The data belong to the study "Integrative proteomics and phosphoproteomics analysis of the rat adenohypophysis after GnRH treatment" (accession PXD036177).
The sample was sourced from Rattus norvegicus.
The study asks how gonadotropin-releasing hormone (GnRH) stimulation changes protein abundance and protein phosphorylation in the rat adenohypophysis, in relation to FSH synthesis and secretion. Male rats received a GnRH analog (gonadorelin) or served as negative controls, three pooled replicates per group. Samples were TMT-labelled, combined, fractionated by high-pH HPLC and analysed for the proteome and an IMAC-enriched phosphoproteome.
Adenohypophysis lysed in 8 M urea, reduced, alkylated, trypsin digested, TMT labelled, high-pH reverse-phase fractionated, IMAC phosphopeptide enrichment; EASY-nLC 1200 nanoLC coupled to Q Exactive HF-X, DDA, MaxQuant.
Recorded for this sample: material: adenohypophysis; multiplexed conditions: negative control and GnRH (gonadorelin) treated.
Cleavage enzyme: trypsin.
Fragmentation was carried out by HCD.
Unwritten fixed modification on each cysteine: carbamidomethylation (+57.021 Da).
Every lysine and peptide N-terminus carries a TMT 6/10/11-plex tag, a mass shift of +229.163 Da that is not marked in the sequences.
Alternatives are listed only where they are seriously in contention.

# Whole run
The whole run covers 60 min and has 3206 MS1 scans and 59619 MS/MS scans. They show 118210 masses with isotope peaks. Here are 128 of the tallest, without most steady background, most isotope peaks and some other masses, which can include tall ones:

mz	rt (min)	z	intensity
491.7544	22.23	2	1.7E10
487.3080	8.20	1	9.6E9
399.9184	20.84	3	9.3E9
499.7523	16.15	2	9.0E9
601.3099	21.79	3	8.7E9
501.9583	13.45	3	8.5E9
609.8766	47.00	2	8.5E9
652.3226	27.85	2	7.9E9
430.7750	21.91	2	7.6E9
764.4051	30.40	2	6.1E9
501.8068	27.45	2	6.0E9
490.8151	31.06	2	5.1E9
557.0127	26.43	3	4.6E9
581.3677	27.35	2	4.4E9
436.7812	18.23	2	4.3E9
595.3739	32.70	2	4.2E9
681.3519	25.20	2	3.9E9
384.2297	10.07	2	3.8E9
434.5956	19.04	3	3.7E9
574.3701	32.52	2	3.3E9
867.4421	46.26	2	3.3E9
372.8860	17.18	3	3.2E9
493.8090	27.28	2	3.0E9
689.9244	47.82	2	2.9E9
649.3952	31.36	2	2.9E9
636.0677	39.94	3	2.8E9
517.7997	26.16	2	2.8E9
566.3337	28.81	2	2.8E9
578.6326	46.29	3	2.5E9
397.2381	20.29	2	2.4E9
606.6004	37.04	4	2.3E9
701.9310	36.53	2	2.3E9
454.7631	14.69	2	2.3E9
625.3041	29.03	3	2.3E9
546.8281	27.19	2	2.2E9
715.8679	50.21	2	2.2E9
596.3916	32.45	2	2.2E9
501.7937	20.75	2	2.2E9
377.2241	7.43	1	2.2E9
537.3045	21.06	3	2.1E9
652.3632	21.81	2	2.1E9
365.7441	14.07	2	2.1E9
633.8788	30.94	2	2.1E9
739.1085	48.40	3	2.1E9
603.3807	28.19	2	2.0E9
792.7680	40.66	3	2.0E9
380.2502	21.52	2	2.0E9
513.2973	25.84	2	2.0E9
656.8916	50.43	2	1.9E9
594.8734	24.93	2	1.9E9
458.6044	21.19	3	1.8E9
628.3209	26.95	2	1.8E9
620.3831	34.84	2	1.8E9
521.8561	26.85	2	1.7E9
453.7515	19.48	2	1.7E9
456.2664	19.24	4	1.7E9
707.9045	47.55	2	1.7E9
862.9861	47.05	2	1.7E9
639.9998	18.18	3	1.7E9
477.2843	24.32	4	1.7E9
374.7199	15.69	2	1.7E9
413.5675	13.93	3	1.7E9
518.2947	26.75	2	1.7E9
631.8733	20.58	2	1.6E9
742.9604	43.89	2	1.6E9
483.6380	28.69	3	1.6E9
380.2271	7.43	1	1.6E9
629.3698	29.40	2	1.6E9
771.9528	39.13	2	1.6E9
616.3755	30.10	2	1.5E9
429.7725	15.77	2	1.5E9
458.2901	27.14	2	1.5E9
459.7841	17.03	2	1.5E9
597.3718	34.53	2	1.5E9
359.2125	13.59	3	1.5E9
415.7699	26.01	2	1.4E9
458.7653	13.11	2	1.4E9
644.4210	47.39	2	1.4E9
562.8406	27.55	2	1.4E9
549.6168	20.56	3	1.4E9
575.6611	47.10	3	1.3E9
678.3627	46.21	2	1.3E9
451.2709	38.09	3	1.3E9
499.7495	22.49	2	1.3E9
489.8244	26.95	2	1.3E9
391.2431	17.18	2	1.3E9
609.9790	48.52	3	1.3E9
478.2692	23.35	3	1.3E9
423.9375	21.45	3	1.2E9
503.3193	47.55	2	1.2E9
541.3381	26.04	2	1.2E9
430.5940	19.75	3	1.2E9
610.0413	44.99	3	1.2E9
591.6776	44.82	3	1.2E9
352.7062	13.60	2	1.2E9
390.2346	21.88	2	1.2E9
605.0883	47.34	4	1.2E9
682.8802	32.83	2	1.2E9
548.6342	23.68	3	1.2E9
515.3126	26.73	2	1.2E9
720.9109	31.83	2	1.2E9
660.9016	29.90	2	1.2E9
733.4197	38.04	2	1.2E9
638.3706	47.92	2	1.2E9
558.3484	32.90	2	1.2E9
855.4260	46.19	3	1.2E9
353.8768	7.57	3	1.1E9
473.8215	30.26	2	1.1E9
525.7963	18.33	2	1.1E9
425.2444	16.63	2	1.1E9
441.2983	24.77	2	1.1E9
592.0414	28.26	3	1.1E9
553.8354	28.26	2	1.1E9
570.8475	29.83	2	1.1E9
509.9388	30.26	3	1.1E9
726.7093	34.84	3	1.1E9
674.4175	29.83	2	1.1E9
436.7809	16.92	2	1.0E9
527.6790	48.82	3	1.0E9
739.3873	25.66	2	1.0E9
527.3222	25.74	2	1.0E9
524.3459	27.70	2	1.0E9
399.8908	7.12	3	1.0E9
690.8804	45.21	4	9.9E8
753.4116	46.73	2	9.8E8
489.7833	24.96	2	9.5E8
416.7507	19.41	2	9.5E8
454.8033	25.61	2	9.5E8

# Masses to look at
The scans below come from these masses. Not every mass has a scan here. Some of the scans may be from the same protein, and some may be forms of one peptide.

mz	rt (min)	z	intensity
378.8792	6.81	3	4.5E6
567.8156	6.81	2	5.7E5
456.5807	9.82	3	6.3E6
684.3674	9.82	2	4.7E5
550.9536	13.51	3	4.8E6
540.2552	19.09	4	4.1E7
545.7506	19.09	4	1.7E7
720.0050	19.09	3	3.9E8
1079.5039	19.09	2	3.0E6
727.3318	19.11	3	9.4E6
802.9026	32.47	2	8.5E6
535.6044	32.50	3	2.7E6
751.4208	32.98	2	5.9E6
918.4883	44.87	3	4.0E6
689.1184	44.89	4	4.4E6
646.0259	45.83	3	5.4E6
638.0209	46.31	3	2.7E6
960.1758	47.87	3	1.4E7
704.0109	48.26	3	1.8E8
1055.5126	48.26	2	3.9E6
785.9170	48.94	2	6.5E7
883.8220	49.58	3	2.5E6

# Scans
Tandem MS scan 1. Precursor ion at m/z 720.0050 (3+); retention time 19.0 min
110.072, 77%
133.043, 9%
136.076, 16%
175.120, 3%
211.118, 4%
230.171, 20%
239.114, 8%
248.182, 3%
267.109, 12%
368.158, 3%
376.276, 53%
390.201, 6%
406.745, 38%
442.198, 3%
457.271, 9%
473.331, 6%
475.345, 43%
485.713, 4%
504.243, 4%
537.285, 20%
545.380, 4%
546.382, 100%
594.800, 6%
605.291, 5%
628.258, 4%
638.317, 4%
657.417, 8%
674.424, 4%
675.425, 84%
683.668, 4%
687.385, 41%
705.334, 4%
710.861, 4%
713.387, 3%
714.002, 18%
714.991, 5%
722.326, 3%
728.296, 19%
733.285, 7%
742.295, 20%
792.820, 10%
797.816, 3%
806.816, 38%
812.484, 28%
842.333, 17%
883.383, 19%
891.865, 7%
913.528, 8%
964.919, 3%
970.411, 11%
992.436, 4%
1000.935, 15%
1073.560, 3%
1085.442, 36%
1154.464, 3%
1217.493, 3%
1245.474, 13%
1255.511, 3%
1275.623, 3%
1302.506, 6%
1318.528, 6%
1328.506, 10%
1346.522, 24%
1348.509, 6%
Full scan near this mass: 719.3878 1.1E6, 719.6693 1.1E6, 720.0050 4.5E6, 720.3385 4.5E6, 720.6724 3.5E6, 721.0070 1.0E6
Peak annotations:
376.276 → y1
475.345 → y2
546.382 → y3
675.425 → y4
812.484 → y5
406.745 → y5++
913.528 → y6
457.271 → y6++
1073.560 → y7
537.285 → y7++
594.800 → y8++
1275.623 → y9
638.317 → y9++
390.201 → b1
504.243 → b2
605.291 → b3
883.383 → b5
970.411 → b6
1085.442 → b7
1245.474 → b8
1346.522 → b9
742.295 → b10++
806.816 → b11++
842.333 → b12++
891.865 → b13++
657.417 → y4-H2O
1328.506 → b9-H2O
733.285 → b10-H2O++
797.816 → b11-H2O++
1318.528 → a9
714.002 → p-H2O+++
211.118 → internal TH-CO
239.114 → internal TH
267.109 → internal HE
368.158 → internal THE
110.072 → H immonium
133.043 → C(cam) immonium
136.076 → Y immonium
230.171 → intact tag
Ranked matches:
#1 CNTDYSDCTHEAVK [0.99]
Source protein: Thyrotropin subunit beta (Tshb, P04652)

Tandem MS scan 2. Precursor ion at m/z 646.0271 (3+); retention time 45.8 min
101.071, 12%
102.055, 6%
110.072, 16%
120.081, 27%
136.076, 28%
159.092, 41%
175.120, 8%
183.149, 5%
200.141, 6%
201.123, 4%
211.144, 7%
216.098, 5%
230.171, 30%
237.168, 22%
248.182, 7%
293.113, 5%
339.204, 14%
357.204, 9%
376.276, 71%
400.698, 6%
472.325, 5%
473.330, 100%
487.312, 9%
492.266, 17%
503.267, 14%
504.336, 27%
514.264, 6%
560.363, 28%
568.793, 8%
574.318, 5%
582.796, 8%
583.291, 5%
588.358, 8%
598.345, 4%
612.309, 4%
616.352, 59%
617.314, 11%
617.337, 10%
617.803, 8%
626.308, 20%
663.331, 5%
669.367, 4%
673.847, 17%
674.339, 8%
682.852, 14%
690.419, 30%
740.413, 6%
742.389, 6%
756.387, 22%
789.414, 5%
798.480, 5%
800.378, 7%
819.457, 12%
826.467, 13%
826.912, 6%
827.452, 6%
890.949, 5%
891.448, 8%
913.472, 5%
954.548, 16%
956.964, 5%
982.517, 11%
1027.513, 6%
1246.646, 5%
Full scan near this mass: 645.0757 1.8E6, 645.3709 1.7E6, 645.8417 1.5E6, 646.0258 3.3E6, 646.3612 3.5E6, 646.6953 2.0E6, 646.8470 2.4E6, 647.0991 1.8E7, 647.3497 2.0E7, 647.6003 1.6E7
Peak annotations:
376.276 → y1
504.336 → y2
690.419 → y3
819.457 → y4
982.517 → y5
503.267 → b3
616.352 → b4
954.548 → b7
1246.646 → b9
487.312 → y2-NH3
598.345 → b4-H2O
588.358 → a4
339.204 → internal PLQ
101.071 → Q immonium
102.055 → E immonium
136.076 → Y immonium
159.092 → W immonium
230.171 → intact tag
Ranked matches:
#1 EGSLPLQYEWQK [0.99]
Source protein: Coxsackievirus and adenovirus receptor homolog (Cxadr, Q9R066)

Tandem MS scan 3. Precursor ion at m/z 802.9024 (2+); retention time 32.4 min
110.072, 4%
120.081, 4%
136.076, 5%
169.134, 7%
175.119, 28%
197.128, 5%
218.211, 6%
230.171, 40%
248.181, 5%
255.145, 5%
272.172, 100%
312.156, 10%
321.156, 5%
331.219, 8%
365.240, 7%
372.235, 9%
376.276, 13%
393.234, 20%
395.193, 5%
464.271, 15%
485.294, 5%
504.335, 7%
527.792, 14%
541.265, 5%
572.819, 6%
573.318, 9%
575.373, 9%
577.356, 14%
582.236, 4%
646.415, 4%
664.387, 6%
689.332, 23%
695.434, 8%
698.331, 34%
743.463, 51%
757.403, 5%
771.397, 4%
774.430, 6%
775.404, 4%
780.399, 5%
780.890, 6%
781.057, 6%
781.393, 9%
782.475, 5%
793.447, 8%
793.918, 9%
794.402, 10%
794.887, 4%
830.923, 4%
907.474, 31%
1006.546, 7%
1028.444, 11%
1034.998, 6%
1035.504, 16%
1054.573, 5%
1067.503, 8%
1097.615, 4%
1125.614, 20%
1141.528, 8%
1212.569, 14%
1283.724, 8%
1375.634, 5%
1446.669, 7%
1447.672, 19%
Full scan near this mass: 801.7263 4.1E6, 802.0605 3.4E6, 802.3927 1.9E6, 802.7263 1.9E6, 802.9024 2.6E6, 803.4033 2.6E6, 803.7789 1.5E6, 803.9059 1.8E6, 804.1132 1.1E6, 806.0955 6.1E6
Peak annotations:
175.119 → y1
698.331 → y5
1028.444 → y8
1141.528 → y9
1212.569 → y10
393.234 → b1
464.271 → b2
577.356 → b3
664.387 → b4
907.474 → b6
1006.546 → b7
321.156 → y2-NH3
582.236 → y4-NH3
774.430 → b5-H2O
365.240 → a1
136.076 → Y immonium
230.171 → intact tag
Ranked matches:
#1 YALSQDVCTYR [0.99]
Source protein: Thyrotropin subunit beta (Tshb, P04652)

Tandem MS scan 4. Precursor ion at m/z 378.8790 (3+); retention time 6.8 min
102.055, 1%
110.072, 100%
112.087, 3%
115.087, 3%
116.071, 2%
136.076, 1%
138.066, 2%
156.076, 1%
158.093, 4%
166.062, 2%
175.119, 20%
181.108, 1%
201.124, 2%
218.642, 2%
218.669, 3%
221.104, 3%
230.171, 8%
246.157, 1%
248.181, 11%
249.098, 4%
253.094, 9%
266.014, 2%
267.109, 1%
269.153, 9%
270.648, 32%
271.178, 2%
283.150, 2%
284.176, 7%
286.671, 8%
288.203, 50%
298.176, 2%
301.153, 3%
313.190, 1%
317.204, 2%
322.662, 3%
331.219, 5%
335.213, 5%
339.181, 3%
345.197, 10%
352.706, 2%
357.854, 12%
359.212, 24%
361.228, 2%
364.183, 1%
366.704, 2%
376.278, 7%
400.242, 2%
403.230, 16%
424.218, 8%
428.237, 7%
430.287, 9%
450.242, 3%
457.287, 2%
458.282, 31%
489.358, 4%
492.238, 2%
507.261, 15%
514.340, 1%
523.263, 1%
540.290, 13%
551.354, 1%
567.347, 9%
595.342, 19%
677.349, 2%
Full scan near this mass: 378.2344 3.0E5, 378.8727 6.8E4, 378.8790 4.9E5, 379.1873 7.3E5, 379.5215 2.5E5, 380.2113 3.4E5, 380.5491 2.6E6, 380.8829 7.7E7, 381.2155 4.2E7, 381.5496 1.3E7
Peak annotations:
175.119 → y1
288.203 → y2
403.230 → y3
540.290 → y4
270.648 → y4++
677.349 → y5
339.181 → y5++
359.212 → b1
458.282 → b2
595.342 → b3
298.176 → b3++
366.704 → b4++
424.218 → b5++
158.093 → y1-NH3
271.178 → y2-NH3
523.263 → y4-NH3
331.219 → a1
430.287 → a2
567.347 → a3
253.094 → internal HD
102.055 → E immonium
110.072 → H immonium
112.087 → R-NH3 immonium
230.171 → intact tag
Ranked matches:
#1 EVHHDIR [0.99]
Source protein: Coxsackievirus and adenovirus receptor homolog (Cxadr, Q9R066)

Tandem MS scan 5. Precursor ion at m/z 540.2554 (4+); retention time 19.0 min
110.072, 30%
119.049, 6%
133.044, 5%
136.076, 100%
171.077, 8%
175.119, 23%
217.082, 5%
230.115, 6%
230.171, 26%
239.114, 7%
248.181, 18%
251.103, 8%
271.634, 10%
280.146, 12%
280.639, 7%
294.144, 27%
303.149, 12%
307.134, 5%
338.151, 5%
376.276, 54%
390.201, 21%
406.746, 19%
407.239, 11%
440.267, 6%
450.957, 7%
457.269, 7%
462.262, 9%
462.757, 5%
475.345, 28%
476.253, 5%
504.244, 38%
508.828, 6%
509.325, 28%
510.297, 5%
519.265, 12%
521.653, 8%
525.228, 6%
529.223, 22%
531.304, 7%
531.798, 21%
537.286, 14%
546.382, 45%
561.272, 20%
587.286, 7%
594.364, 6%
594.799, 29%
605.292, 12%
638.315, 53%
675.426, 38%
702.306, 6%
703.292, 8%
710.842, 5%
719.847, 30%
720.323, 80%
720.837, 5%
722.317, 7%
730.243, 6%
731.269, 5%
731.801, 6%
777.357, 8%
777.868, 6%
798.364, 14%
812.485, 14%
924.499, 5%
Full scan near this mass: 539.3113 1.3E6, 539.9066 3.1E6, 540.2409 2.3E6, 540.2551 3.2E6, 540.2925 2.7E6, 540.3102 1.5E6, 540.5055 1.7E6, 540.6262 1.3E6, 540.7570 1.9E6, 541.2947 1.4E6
The same neutral mass as scan 1, in a different charge state and at about the same time. Recurring here: that scan's y3, y4, y5, y5++, y6++, y7++, y8++ and y9++.
Peak annotations:
376.276 → y1
475.345 → y2
546.382 → y3
675.426 → y4
812.485 → y5
406.746 → y5++
457.269 → y6++
537.286 → y7++
594.799 → y8++
638.315 → y9++
719.847 → y10++
777.357 → y11++
390.201 → b1
504.244 → b2
605.292 → b3
720.323 → b4
710.842 → y10-H2O++
587.286 → b3-H2O
702.306 → b4-H2O
703.292 → b4-NH3
476.253 → a2
217.082 → internal TD
239.114 → internal TH
251.103 → internal YS
110.072 → H immonium
133.044 → C(cam) immonium
136.076 → Y immonium
230.171 → intact tag
Ranked matches:
#1 CNTDYSDCTHEAVK [0.99]
Source protein: Thyrotropin subunit beta (Tshb, P04652)

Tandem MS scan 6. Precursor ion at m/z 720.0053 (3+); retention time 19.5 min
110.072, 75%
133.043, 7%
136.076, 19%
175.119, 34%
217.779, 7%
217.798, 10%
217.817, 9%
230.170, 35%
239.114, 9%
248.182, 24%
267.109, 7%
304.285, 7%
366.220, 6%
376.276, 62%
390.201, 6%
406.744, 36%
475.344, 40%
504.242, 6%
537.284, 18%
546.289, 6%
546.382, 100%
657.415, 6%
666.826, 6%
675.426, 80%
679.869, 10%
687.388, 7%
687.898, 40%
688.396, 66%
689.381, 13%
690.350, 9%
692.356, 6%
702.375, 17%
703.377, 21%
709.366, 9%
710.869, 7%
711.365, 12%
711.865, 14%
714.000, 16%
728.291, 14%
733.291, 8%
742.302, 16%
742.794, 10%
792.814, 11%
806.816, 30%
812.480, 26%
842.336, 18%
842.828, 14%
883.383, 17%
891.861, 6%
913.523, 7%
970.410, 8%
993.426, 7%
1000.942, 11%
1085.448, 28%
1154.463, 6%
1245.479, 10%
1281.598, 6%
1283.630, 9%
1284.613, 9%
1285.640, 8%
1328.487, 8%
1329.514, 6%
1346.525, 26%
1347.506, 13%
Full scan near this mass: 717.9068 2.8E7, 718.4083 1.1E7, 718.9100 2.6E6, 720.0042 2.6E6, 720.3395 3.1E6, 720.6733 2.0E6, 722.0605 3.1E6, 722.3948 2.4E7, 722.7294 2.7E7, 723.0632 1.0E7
Same precursor as scan 1. The peaks in common include scan 1's y1, y2, y3, y4, y5, y5++, y6 and y7++.
Peak annotations:
376.276 → y1
475.344 → y2
546.382 → y3
675.426 → y4
812.480 → y5
406.744 → y5++
913.523 → y6
537.284 → y7++
390.201 → b1
504.242 → b2
883.383 → b5
970.410 → b6
1085.448 → b7
1245.479 → b8
1346.525 → b9
742.302 → b10++
806.816 → b11++
842.336 → b12++
891.861 → b13++
657.415 → y4-H2O
1328.487 → b9-H2O
1329.514 → b9-NH3
733.291 → b10-H2O++
714.000 → p-H2O+++
239.114 → internal TH
267.109 → internal HE
110.072 → H immonium
133.043 → C(cam) immonium
136.076 → Y immonium
230.170 → intact tag
Ranked matches:
#1 CNTDYSDCTHEAVK [0.99]
Source protein: Thyrotropin subunit beta (Tshb, P04652)

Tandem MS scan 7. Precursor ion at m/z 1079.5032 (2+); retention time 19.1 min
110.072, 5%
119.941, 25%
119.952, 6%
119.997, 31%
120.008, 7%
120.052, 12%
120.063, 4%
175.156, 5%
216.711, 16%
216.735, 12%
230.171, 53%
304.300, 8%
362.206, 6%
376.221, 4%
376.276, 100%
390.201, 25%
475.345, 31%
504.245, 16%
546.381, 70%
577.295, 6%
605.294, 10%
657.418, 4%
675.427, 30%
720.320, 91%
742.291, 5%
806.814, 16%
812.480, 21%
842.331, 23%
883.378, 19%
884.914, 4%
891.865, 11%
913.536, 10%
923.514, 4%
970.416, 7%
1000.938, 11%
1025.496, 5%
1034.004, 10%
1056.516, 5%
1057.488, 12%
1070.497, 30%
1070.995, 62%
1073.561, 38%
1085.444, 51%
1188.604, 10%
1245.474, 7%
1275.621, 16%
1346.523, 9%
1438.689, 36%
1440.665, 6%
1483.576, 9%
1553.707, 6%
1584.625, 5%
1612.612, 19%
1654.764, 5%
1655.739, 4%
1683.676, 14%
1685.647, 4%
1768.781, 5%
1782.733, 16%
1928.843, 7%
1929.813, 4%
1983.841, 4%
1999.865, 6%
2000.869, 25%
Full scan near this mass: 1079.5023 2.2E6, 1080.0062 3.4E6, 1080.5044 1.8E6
Same neutral mass as scan 5, at another charge and at about the same time. Shared peaks include that scan's b2, b3, b4, y1, y2, y3, y4 and y5.
Peak annotations:
376.276 → y1
475.345 → y2
546.381 → y3
675.427 → y4
812.480 → y5
913.536 → y6
1073.561 → y7
1188.604 → y8
1275.621 → y9
1438.689 → y10
1553.707 → y11
1654.764 → y12
1768.781 → y13
884.914 → y13++
390.201 → b1
504.245 → b2
605.294 → b3
720.320 → b4
883.378 → b5
970.416 → b6
1085.444 → b7
1245.474 → b8
1346.523 → b9
1483.576 → b10
742.291 → b10++
1612.612 → b11
806.814 → b11++
1683.676 → b12
842.331 → b12++
1782.733 → b13
891.865 → b13++
657.418 → y4-H2O
362.206 → a1
577.295 → a3
1584.625 → a11
1070.497 → p-H2O++
1070.995 → p-NH3++
110.072 → H immonium
230.171 → intact tag
Ranked matches:
#1 CNTDYSDCTHEAVK [0.99]
Source protein: Thyrotropin subunit beta (Tshb, P04652)

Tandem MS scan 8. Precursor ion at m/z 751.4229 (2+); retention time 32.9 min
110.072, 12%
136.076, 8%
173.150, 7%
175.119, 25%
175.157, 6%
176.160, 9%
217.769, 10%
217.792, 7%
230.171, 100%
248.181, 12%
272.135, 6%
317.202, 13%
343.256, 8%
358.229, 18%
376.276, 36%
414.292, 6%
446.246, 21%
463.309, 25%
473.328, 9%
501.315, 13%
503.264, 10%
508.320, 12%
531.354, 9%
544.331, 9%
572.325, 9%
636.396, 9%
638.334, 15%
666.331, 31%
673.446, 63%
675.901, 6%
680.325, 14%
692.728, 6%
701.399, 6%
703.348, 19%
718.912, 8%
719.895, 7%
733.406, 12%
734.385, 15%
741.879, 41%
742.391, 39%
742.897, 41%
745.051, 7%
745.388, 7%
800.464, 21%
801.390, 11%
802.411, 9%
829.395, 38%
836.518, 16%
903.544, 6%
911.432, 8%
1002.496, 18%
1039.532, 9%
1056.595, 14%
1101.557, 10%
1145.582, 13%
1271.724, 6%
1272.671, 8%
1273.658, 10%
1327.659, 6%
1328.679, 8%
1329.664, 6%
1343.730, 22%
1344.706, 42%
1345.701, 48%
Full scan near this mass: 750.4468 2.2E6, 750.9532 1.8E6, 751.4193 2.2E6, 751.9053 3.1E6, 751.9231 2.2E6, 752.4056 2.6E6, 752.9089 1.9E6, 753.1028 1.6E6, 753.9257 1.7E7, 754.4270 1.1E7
Peak annotations:
376.276 → y1
463.309 → y2
673.446 → y4
1056.595 → y7
317.202 → b1
446.246 → b2
503.264 → b3
666.331 → b4
829.395 → b5
1039.532 → b7
638.334 → a4
136.076 → Y immonium
230.171 → intact tag
Ranked matches:
#1 SEGYYPISK [0.99]
Source protein: [histone H3]-lysine(4) N-methyltransferase (Setd1a, A0A0G2K6T6)

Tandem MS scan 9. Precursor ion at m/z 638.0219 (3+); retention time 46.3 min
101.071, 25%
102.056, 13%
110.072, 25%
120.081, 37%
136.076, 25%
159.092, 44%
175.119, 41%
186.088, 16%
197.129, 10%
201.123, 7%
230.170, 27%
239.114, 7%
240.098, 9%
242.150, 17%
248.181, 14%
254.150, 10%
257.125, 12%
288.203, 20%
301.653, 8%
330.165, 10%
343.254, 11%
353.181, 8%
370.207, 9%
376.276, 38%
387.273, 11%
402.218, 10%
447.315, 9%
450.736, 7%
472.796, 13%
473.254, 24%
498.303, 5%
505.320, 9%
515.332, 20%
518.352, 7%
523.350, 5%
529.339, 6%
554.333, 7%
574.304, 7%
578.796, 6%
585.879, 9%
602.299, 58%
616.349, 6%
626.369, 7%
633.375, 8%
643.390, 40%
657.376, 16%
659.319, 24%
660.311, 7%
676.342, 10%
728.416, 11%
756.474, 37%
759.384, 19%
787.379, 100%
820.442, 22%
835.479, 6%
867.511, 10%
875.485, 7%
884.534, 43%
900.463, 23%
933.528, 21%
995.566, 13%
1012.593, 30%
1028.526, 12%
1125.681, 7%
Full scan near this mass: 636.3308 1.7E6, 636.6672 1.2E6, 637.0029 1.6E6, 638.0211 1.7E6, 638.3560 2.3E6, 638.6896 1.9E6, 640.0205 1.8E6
Peak annotations:
175.119 → y1
288.203 → y2
387.273 → y3
515.332 → y4
643.390 → y5
756.474 → y6
884.534 → y7
1012.593 → y8
1125.681 → y9
402.218 → b2
473.254 → b3
602.299 → b4
659.319 → b5
787.379 → b6
900.463 → b7
1028.526 → b8
498.303 → y4-NH3
626.369 → y5-NH3
867.511 → y7-NH3
995.566 → y8-NH3
574.304 → a4
759.384 → a6
186.088 → internal GQ
242.150 → internal QL
257.125 → internal QQ
370.207 → internal QLQ
101.071 → Q immonium
102.056 → E immonium
230.170 → intact tag
Ranked matches:
#1 GDAEGQLQQLQQVLR [0.99]
Source protein: Ciliary rootlet coiled-coil, rootletin (Crocc, A0A8I5ZN13)

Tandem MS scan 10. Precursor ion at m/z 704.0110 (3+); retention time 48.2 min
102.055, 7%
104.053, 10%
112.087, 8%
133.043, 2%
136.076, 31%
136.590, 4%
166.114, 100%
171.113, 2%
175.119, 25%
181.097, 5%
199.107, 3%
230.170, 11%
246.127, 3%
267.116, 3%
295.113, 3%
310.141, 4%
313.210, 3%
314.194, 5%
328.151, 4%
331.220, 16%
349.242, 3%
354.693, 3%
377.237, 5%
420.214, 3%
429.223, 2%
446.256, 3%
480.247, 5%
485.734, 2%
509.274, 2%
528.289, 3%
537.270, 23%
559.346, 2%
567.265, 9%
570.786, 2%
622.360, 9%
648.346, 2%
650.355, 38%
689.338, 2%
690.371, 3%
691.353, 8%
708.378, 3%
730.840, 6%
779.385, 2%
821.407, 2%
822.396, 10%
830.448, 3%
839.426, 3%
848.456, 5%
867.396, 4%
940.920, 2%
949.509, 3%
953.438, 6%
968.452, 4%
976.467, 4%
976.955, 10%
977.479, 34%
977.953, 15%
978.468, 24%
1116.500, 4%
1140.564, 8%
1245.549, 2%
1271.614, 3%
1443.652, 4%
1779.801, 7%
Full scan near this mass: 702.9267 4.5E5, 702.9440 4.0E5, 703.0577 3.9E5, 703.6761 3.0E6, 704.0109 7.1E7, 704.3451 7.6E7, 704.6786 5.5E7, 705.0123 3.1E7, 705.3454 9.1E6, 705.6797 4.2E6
Peak annotations:
175.119 → y1
331.220 → y2
166.114 → y2++
708.378 → y5
354.693 → y5++
839.426 → y6
420.214 → y6++
485.734 → y7++
567.265 → y8++
730.840 → y11++
867.396 → y13++
377.237 → b1
537.270 → b2
650.355 → b3
848.456 → b5
1140.564 → b7
1779.801 → b12
968.452 → b13++
313.210 → y2-H2O
314.194 → y2-NH3
429.223 → y3-NH3
528.289 → y4-NH3
690.371 → y5-H2O
691.353 → y5-NH3
821.407 → y6-H2O
822.396 → y6-NH3
953.438 → y7-NH3
1116.500 → y8-NH3
1245.549 → y9-NH3
1443.652 → y11-NH3
830.448 → b5-H2O
349.242 → a1
509.274 → a2
622.360 → a3
171.113 → internal PT-CO
181.097 → internal PT-H2O
199.107 → internal PT
267.116 → internal YM-CO
295.113 → internal YM
310.141 → internal PTE-H2O
328.151 → internal PTE
102.055 → E immonium
104.053 → M immonium
112.087 → R-NH3 immonium
133.043 → C(cam) immonium
136.076 → Y immonium
230.170 → intact tag
Ranked matches:
#1 FCIPTEYMMYVDRR [0.99]
Source protein: Thyrotropin subunit beta (Tshb, P04652)

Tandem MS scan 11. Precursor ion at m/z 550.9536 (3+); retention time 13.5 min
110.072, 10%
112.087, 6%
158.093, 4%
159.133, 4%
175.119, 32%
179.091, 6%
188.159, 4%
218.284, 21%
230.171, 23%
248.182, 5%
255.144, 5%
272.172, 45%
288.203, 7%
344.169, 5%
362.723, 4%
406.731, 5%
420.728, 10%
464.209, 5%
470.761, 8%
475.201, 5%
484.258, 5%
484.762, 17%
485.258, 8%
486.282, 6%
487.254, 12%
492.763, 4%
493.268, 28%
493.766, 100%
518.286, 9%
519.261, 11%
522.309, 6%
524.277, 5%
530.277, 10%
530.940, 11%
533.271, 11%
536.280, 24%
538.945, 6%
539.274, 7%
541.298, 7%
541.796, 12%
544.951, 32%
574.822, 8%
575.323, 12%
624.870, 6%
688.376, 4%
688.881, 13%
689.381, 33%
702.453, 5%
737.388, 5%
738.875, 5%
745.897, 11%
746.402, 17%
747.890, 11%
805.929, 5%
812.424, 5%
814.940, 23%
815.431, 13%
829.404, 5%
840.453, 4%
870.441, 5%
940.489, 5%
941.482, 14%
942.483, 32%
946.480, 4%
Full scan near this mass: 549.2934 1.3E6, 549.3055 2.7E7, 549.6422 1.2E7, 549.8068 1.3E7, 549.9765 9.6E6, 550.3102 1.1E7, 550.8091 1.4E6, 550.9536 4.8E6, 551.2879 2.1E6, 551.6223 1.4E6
Peak annotations:
175.119 → y1
288.203 → y2
940.489 → b6
158.093 → y1-NH3
544.951 → p-H2O+++
112.087 → R-NH3 immonium
230.171 → intact tag
Ranked matches:
#1 GLVYDYMYELR [0.35]
#2 MGNTSSERAALER [0.05]
Source protein: Dynein axonemal heavy chain 12 (Dnah12, Q923J6), if the peptide is right

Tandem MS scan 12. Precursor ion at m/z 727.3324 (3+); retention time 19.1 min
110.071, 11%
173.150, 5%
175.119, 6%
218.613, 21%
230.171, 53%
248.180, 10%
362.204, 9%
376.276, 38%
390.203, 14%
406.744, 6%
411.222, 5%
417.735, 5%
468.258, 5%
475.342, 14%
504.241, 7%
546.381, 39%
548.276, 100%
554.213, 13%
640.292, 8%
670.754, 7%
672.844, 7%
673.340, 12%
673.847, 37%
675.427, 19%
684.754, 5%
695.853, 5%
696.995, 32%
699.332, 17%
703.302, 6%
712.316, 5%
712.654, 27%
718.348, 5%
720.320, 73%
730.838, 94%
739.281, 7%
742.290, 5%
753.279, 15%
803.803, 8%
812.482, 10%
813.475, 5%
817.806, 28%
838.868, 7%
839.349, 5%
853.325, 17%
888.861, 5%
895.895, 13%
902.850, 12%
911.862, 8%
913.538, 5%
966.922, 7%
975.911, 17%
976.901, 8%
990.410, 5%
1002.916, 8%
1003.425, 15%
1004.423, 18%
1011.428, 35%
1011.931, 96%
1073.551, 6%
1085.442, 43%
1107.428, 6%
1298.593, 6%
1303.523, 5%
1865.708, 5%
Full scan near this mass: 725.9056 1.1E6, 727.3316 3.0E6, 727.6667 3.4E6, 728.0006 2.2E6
Compared with scan 6, this peptide measures about 21.98 Da heavier. Shared peaks include that scan's b2, y1, y2, y3, y4, y5, y5++ and y6. Moved by the same mass, divided by the ion's charge: scan 6's b7 to 1107.428, b10++ to 753.279, b11++ to 817.806, b12++ to 853.325, b13++ to 902.850.
Peak annotations:
376.276 → y1
475.342 → y2
546.381 → y3
675.427 → y4
812.482 → y5
406.744 → y5++
913.538 → y6
1073.551 → y7
730.838 → y10++
838.868 → y12++
895.895 → y13++
390.203 → b1
504.241 → b2
720.320 → b4
1107.428 → b7
753.279 → b10++
817.806 → b11++
853.325 → b12++
902.850 → b13++
640.292 → y9-H2O++
703.302 → b4-NH3
362.204 → a1
110.071 → H immonium
230.171 → intact tag
Ranked matches:
#1 CNTDYSDCTHEAVK with a sodium ion in place of a proton (+21.982 Da); the site is not settled [0.90]
Source protein: Thyrotropin subunit beta (Tshb, P04652)

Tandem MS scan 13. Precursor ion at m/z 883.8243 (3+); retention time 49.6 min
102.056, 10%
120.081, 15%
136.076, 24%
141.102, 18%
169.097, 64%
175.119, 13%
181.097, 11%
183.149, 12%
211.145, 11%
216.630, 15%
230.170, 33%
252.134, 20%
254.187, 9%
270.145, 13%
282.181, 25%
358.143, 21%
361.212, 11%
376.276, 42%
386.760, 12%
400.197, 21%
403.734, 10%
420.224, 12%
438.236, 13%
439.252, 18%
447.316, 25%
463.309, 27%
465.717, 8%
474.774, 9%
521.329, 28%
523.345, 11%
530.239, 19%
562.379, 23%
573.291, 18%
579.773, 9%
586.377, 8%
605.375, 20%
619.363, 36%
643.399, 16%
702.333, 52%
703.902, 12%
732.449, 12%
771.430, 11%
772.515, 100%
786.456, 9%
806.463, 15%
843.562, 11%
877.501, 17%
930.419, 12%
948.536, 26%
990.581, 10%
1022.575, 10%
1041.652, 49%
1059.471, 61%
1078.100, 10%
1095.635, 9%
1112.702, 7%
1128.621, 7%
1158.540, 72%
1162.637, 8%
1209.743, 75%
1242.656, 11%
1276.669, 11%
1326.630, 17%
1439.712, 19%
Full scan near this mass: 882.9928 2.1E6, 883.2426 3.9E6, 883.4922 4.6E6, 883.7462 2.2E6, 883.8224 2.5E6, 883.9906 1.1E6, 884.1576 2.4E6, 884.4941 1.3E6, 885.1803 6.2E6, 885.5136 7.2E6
Peak annotations:
376.276 → y1
463.309 → y2
562.379 → y3
772.515 → y5
386.760 → y5++
1041.652 → y8
521.329 → y8++
1209.743 → y10
605.375 → y10++
361.212 → b1
573.291 → b3
702.333 → b4
930.419 → b6
1059.471 → b7
1158.540 → b8
1326.630 → b10
1439.712 → b11
141.102 → internal PA-CO
169.097 → internal PA
183.149 → internal LP-CO
211.145 → internal LP
252.134 → internal APT-H2O
270.145 → internal APT
282.181 → internal PAL
358.143 → internal EPM
438.236 → internal PAPTA
102.056 → E immonium
230.170 → intact tag
Ranked matches:
#1 MPDEPMEVPALPAPTAPIVSK via the M+1 peak [0.99]
Source protein: Brd3 protein (Brd3, A0A0G2K5C4)

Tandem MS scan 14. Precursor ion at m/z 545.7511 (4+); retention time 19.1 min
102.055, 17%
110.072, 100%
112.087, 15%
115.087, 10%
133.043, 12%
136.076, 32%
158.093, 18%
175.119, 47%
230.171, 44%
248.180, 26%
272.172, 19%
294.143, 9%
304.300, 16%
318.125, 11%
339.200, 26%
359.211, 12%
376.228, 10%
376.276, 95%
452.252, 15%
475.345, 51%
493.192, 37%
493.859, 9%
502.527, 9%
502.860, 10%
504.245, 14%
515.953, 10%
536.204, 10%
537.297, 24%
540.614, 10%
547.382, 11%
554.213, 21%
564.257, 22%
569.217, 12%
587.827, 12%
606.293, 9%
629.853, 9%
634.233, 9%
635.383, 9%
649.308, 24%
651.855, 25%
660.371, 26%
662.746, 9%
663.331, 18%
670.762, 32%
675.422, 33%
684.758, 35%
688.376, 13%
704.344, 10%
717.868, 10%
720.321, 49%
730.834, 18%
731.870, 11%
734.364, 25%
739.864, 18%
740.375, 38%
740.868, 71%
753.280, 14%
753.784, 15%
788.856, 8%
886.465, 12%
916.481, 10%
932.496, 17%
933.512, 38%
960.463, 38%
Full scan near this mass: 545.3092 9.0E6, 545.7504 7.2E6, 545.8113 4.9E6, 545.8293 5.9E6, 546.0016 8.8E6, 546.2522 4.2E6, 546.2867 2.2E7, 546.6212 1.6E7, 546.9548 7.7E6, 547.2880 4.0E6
Peak annotations:
376.276 → y1
475.345 → y2
675.422 → y4
649.308 → y9++
730.834 → y10++
504.245 → b2
720.321 → b4
753.280 → b10++
102.055 → E immonium
110.072 → H immonium
133.043 → C(cam) immonium
136.076 → Y immonium
230.171 → intact tag
753.784 → b10++ M+1
Ranked matches:
#1 CNTDYSDCTHEAVK plus a sodium ion in place of a proton (+21.982 Da), site not determined [0.40]
Source protein: Thyrotropin subunit beta (Tshb, P04652), if the peptide is right

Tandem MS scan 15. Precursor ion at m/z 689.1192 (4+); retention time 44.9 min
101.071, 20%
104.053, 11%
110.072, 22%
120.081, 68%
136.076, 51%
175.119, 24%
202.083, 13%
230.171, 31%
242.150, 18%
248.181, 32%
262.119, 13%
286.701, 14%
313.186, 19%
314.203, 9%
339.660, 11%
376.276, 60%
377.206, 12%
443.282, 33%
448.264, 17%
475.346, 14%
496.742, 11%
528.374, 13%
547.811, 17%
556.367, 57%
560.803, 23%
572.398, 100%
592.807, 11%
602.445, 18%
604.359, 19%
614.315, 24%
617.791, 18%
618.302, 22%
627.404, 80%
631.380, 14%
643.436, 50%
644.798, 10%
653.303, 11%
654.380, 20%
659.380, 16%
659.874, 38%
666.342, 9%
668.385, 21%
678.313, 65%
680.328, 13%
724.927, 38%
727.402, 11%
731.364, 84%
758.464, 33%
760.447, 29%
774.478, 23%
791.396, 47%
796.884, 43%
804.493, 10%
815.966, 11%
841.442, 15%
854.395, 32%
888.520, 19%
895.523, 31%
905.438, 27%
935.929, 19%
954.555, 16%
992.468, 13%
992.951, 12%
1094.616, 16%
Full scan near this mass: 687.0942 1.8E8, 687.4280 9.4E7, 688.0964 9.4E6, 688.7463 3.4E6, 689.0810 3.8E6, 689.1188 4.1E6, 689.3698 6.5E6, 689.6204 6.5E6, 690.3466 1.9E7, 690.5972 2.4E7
Peak annotations:
376.276 → y1
475.346 → y2
572.398 → y3
286.701 → y3++
643.436 → y4
758.464 → y5
895.523 → y6
448.264 → y6++
1094.616 → y8
547.811 → y8++
604.359 → y9++
668.385 → y10++
724.927 → y11++
760.447 → y12++
377.206 → b1
678.313 → b3
791.396 → b4
905.438 → b5
992.468 → b6
659.380 → y10-H2O++
659.874 → y10-NH3++
815.966 → y13-NH3++
614.315 → b3-CH4SO
727.402 → b4-CH4SO
841.442 → b5-CH4SO
202.083 → internal NS
242.150 → internal IQ
313.186 → internal QAI
101.071 → Q immonium
104.053 → M immonium
110.072 → H immonium
230.171 → intact tag
Ranked matches:
#1 M[Oxidation]WDLNSNQAIQIAQHDAPVK [0.99]
Source protein: mRNA export factor (Rae1, Q3SWS8)

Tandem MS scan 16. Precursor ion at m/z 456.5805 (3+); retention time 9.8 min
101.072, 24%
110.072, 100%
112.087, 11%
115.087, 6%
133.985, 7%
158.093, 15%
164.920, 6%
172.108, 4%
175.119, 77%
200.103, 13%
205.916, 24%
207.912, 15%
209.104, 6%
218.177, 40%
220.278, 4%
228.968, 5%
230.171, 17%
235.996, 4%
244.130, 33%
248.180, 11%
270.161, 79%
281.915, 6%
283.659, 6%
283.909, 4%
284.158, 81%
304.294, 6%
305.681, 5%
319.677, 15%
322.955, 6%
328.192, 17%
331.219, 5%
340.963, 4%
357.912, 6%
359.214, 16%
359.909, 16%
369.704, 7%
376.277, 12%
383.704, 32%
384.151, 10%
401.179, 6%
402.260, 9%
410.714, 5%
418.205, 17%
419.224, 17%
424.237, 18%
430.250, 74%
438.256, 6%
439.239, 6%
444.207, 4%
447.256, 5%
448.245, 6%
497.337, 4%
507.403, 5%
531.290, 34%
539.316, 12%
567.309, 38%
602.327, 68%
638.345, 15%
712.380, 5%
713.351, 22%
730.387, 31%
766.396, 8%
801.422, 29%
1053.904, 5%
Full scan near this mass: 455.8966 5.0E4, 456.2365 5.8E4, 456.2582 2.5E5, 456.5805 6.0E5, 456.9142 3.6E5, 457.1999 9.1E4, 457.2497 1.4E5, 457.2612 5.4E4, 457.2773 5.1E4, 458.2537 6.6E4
Peak annotations:
175.119 → y1
418.205 → y3
531.290 → y4
602.327 → y5
730.387 → y6
801.422 → y7
359.214 → b1
430.250 → b2
567.309 → b3
284.158 → b3++
638.345 → b4
319.677 → b4++
383.704 → b5++
419.224 → b6++
158.093 → y1-NH3
401.179 → y3-NH3
712.380 → y6-H2O
713.351 → y6-NH3
410.714 → b6-NH3++
331.219 → a1
402.260 → a2
539.316 → a3
172.108 → internal AQ-CO
200.103 → internal AQ
209.104 → internal AH
101.072 → Q immonium
110.072 → H immonium
112.087 → R-NH3 immonium
230.171 → intact tag
Ranked matches:
#1 EAHAQALQDR [0.99]
Source protein: Ciliary rootlet coiled-coil, rootletin (Crocc, A0A8I5ZN13)

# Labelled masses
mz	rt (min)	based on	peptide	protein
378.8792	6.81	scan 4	EVHHDIR	Cxadr
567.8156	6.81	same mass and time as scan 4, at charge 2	EVHHDIR	Cxadr
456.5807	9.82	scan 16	EAHAQALQDR	Crocc
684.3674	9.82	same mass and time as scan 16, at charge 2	EAHAQALQDR	Crocc
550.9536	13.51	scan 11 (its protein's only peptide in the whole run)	GLVYDYMYELR (only a guess)	Dnah12, if the peptide is right (rests on one peptide)
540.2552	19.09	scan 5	CNTDYSDCTHEAVK	Tshb
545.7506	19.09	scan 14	CNTDYSDCTHEAVK, carrying a sodium ion in place of a proton (+21.982 Da) at an undetermined site (only a guess)	Tshb, if the peptide is right
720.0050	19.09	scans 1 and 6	CNTDYSDCTHEAVK	Tshb
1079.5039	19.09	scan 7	CNTDYSDCTHEAVK	Tshb
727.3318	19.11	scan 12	CNTDYSDCTHEAVK with a sodium ion in place of a proton (+21.982 Da) (unlocalised)	Tshb
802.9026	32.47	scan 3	YALSQDVCTYR	Tshb
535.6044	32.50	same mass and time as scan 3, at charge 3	YALSQDVCTYR	Tshb
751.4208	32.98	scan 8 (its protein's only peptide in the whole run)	SEGYYPISK	Setd1a (rests on one peptide)
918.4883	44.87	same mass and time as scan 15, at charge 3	M[Oxidation]WDLNSNQAIQIAQHDAPVK	Rae1
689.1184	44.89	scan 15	M[Oxidation]WDLNSNQAIQIAQHDAPVK	Rae1
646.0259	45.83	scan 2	EGSLPLQYEWQK	Cxadr
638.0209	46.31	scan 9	GDAEGQLQQLQQVLR	Crocc
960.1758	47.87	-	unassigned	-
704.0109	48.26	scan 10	FCIPTEYMMYVDRR	Tshb
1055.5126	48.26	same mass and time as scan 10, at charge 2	FCIPTEYMMYVDRR	Tshb
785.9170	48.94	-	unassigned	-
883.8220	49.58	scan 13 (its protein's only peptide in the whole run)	MPDEPMEVPALPAPTAPIVSK via the M+1 peak	Brd3 (rests on one peptide)

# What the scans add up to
- Scans 1, 3, 5, 6, 7, 10 and 12: 3 peptides of Thyrotropin subunit beta (Tshb, P04652). These scans cover residues 21-34, 65-75 and 108-121 of its 138 residues. Scan 14 may belong here too.
- Scans 2 and 4: 2 peptides of Coxsackievirus and adenovirus receptor homolog (Cxadr, Q9R066). These scans cover residues 166-177 and 272-278 of its 365 residues.
- Scans 9 and 16: 2 peptides of Ciliary rootlet coiled-coil, rootletin (Crocc, A0A8I5ZN13). These scans cover residues 1670-1679 and 1800-1814 of its 2015 residues.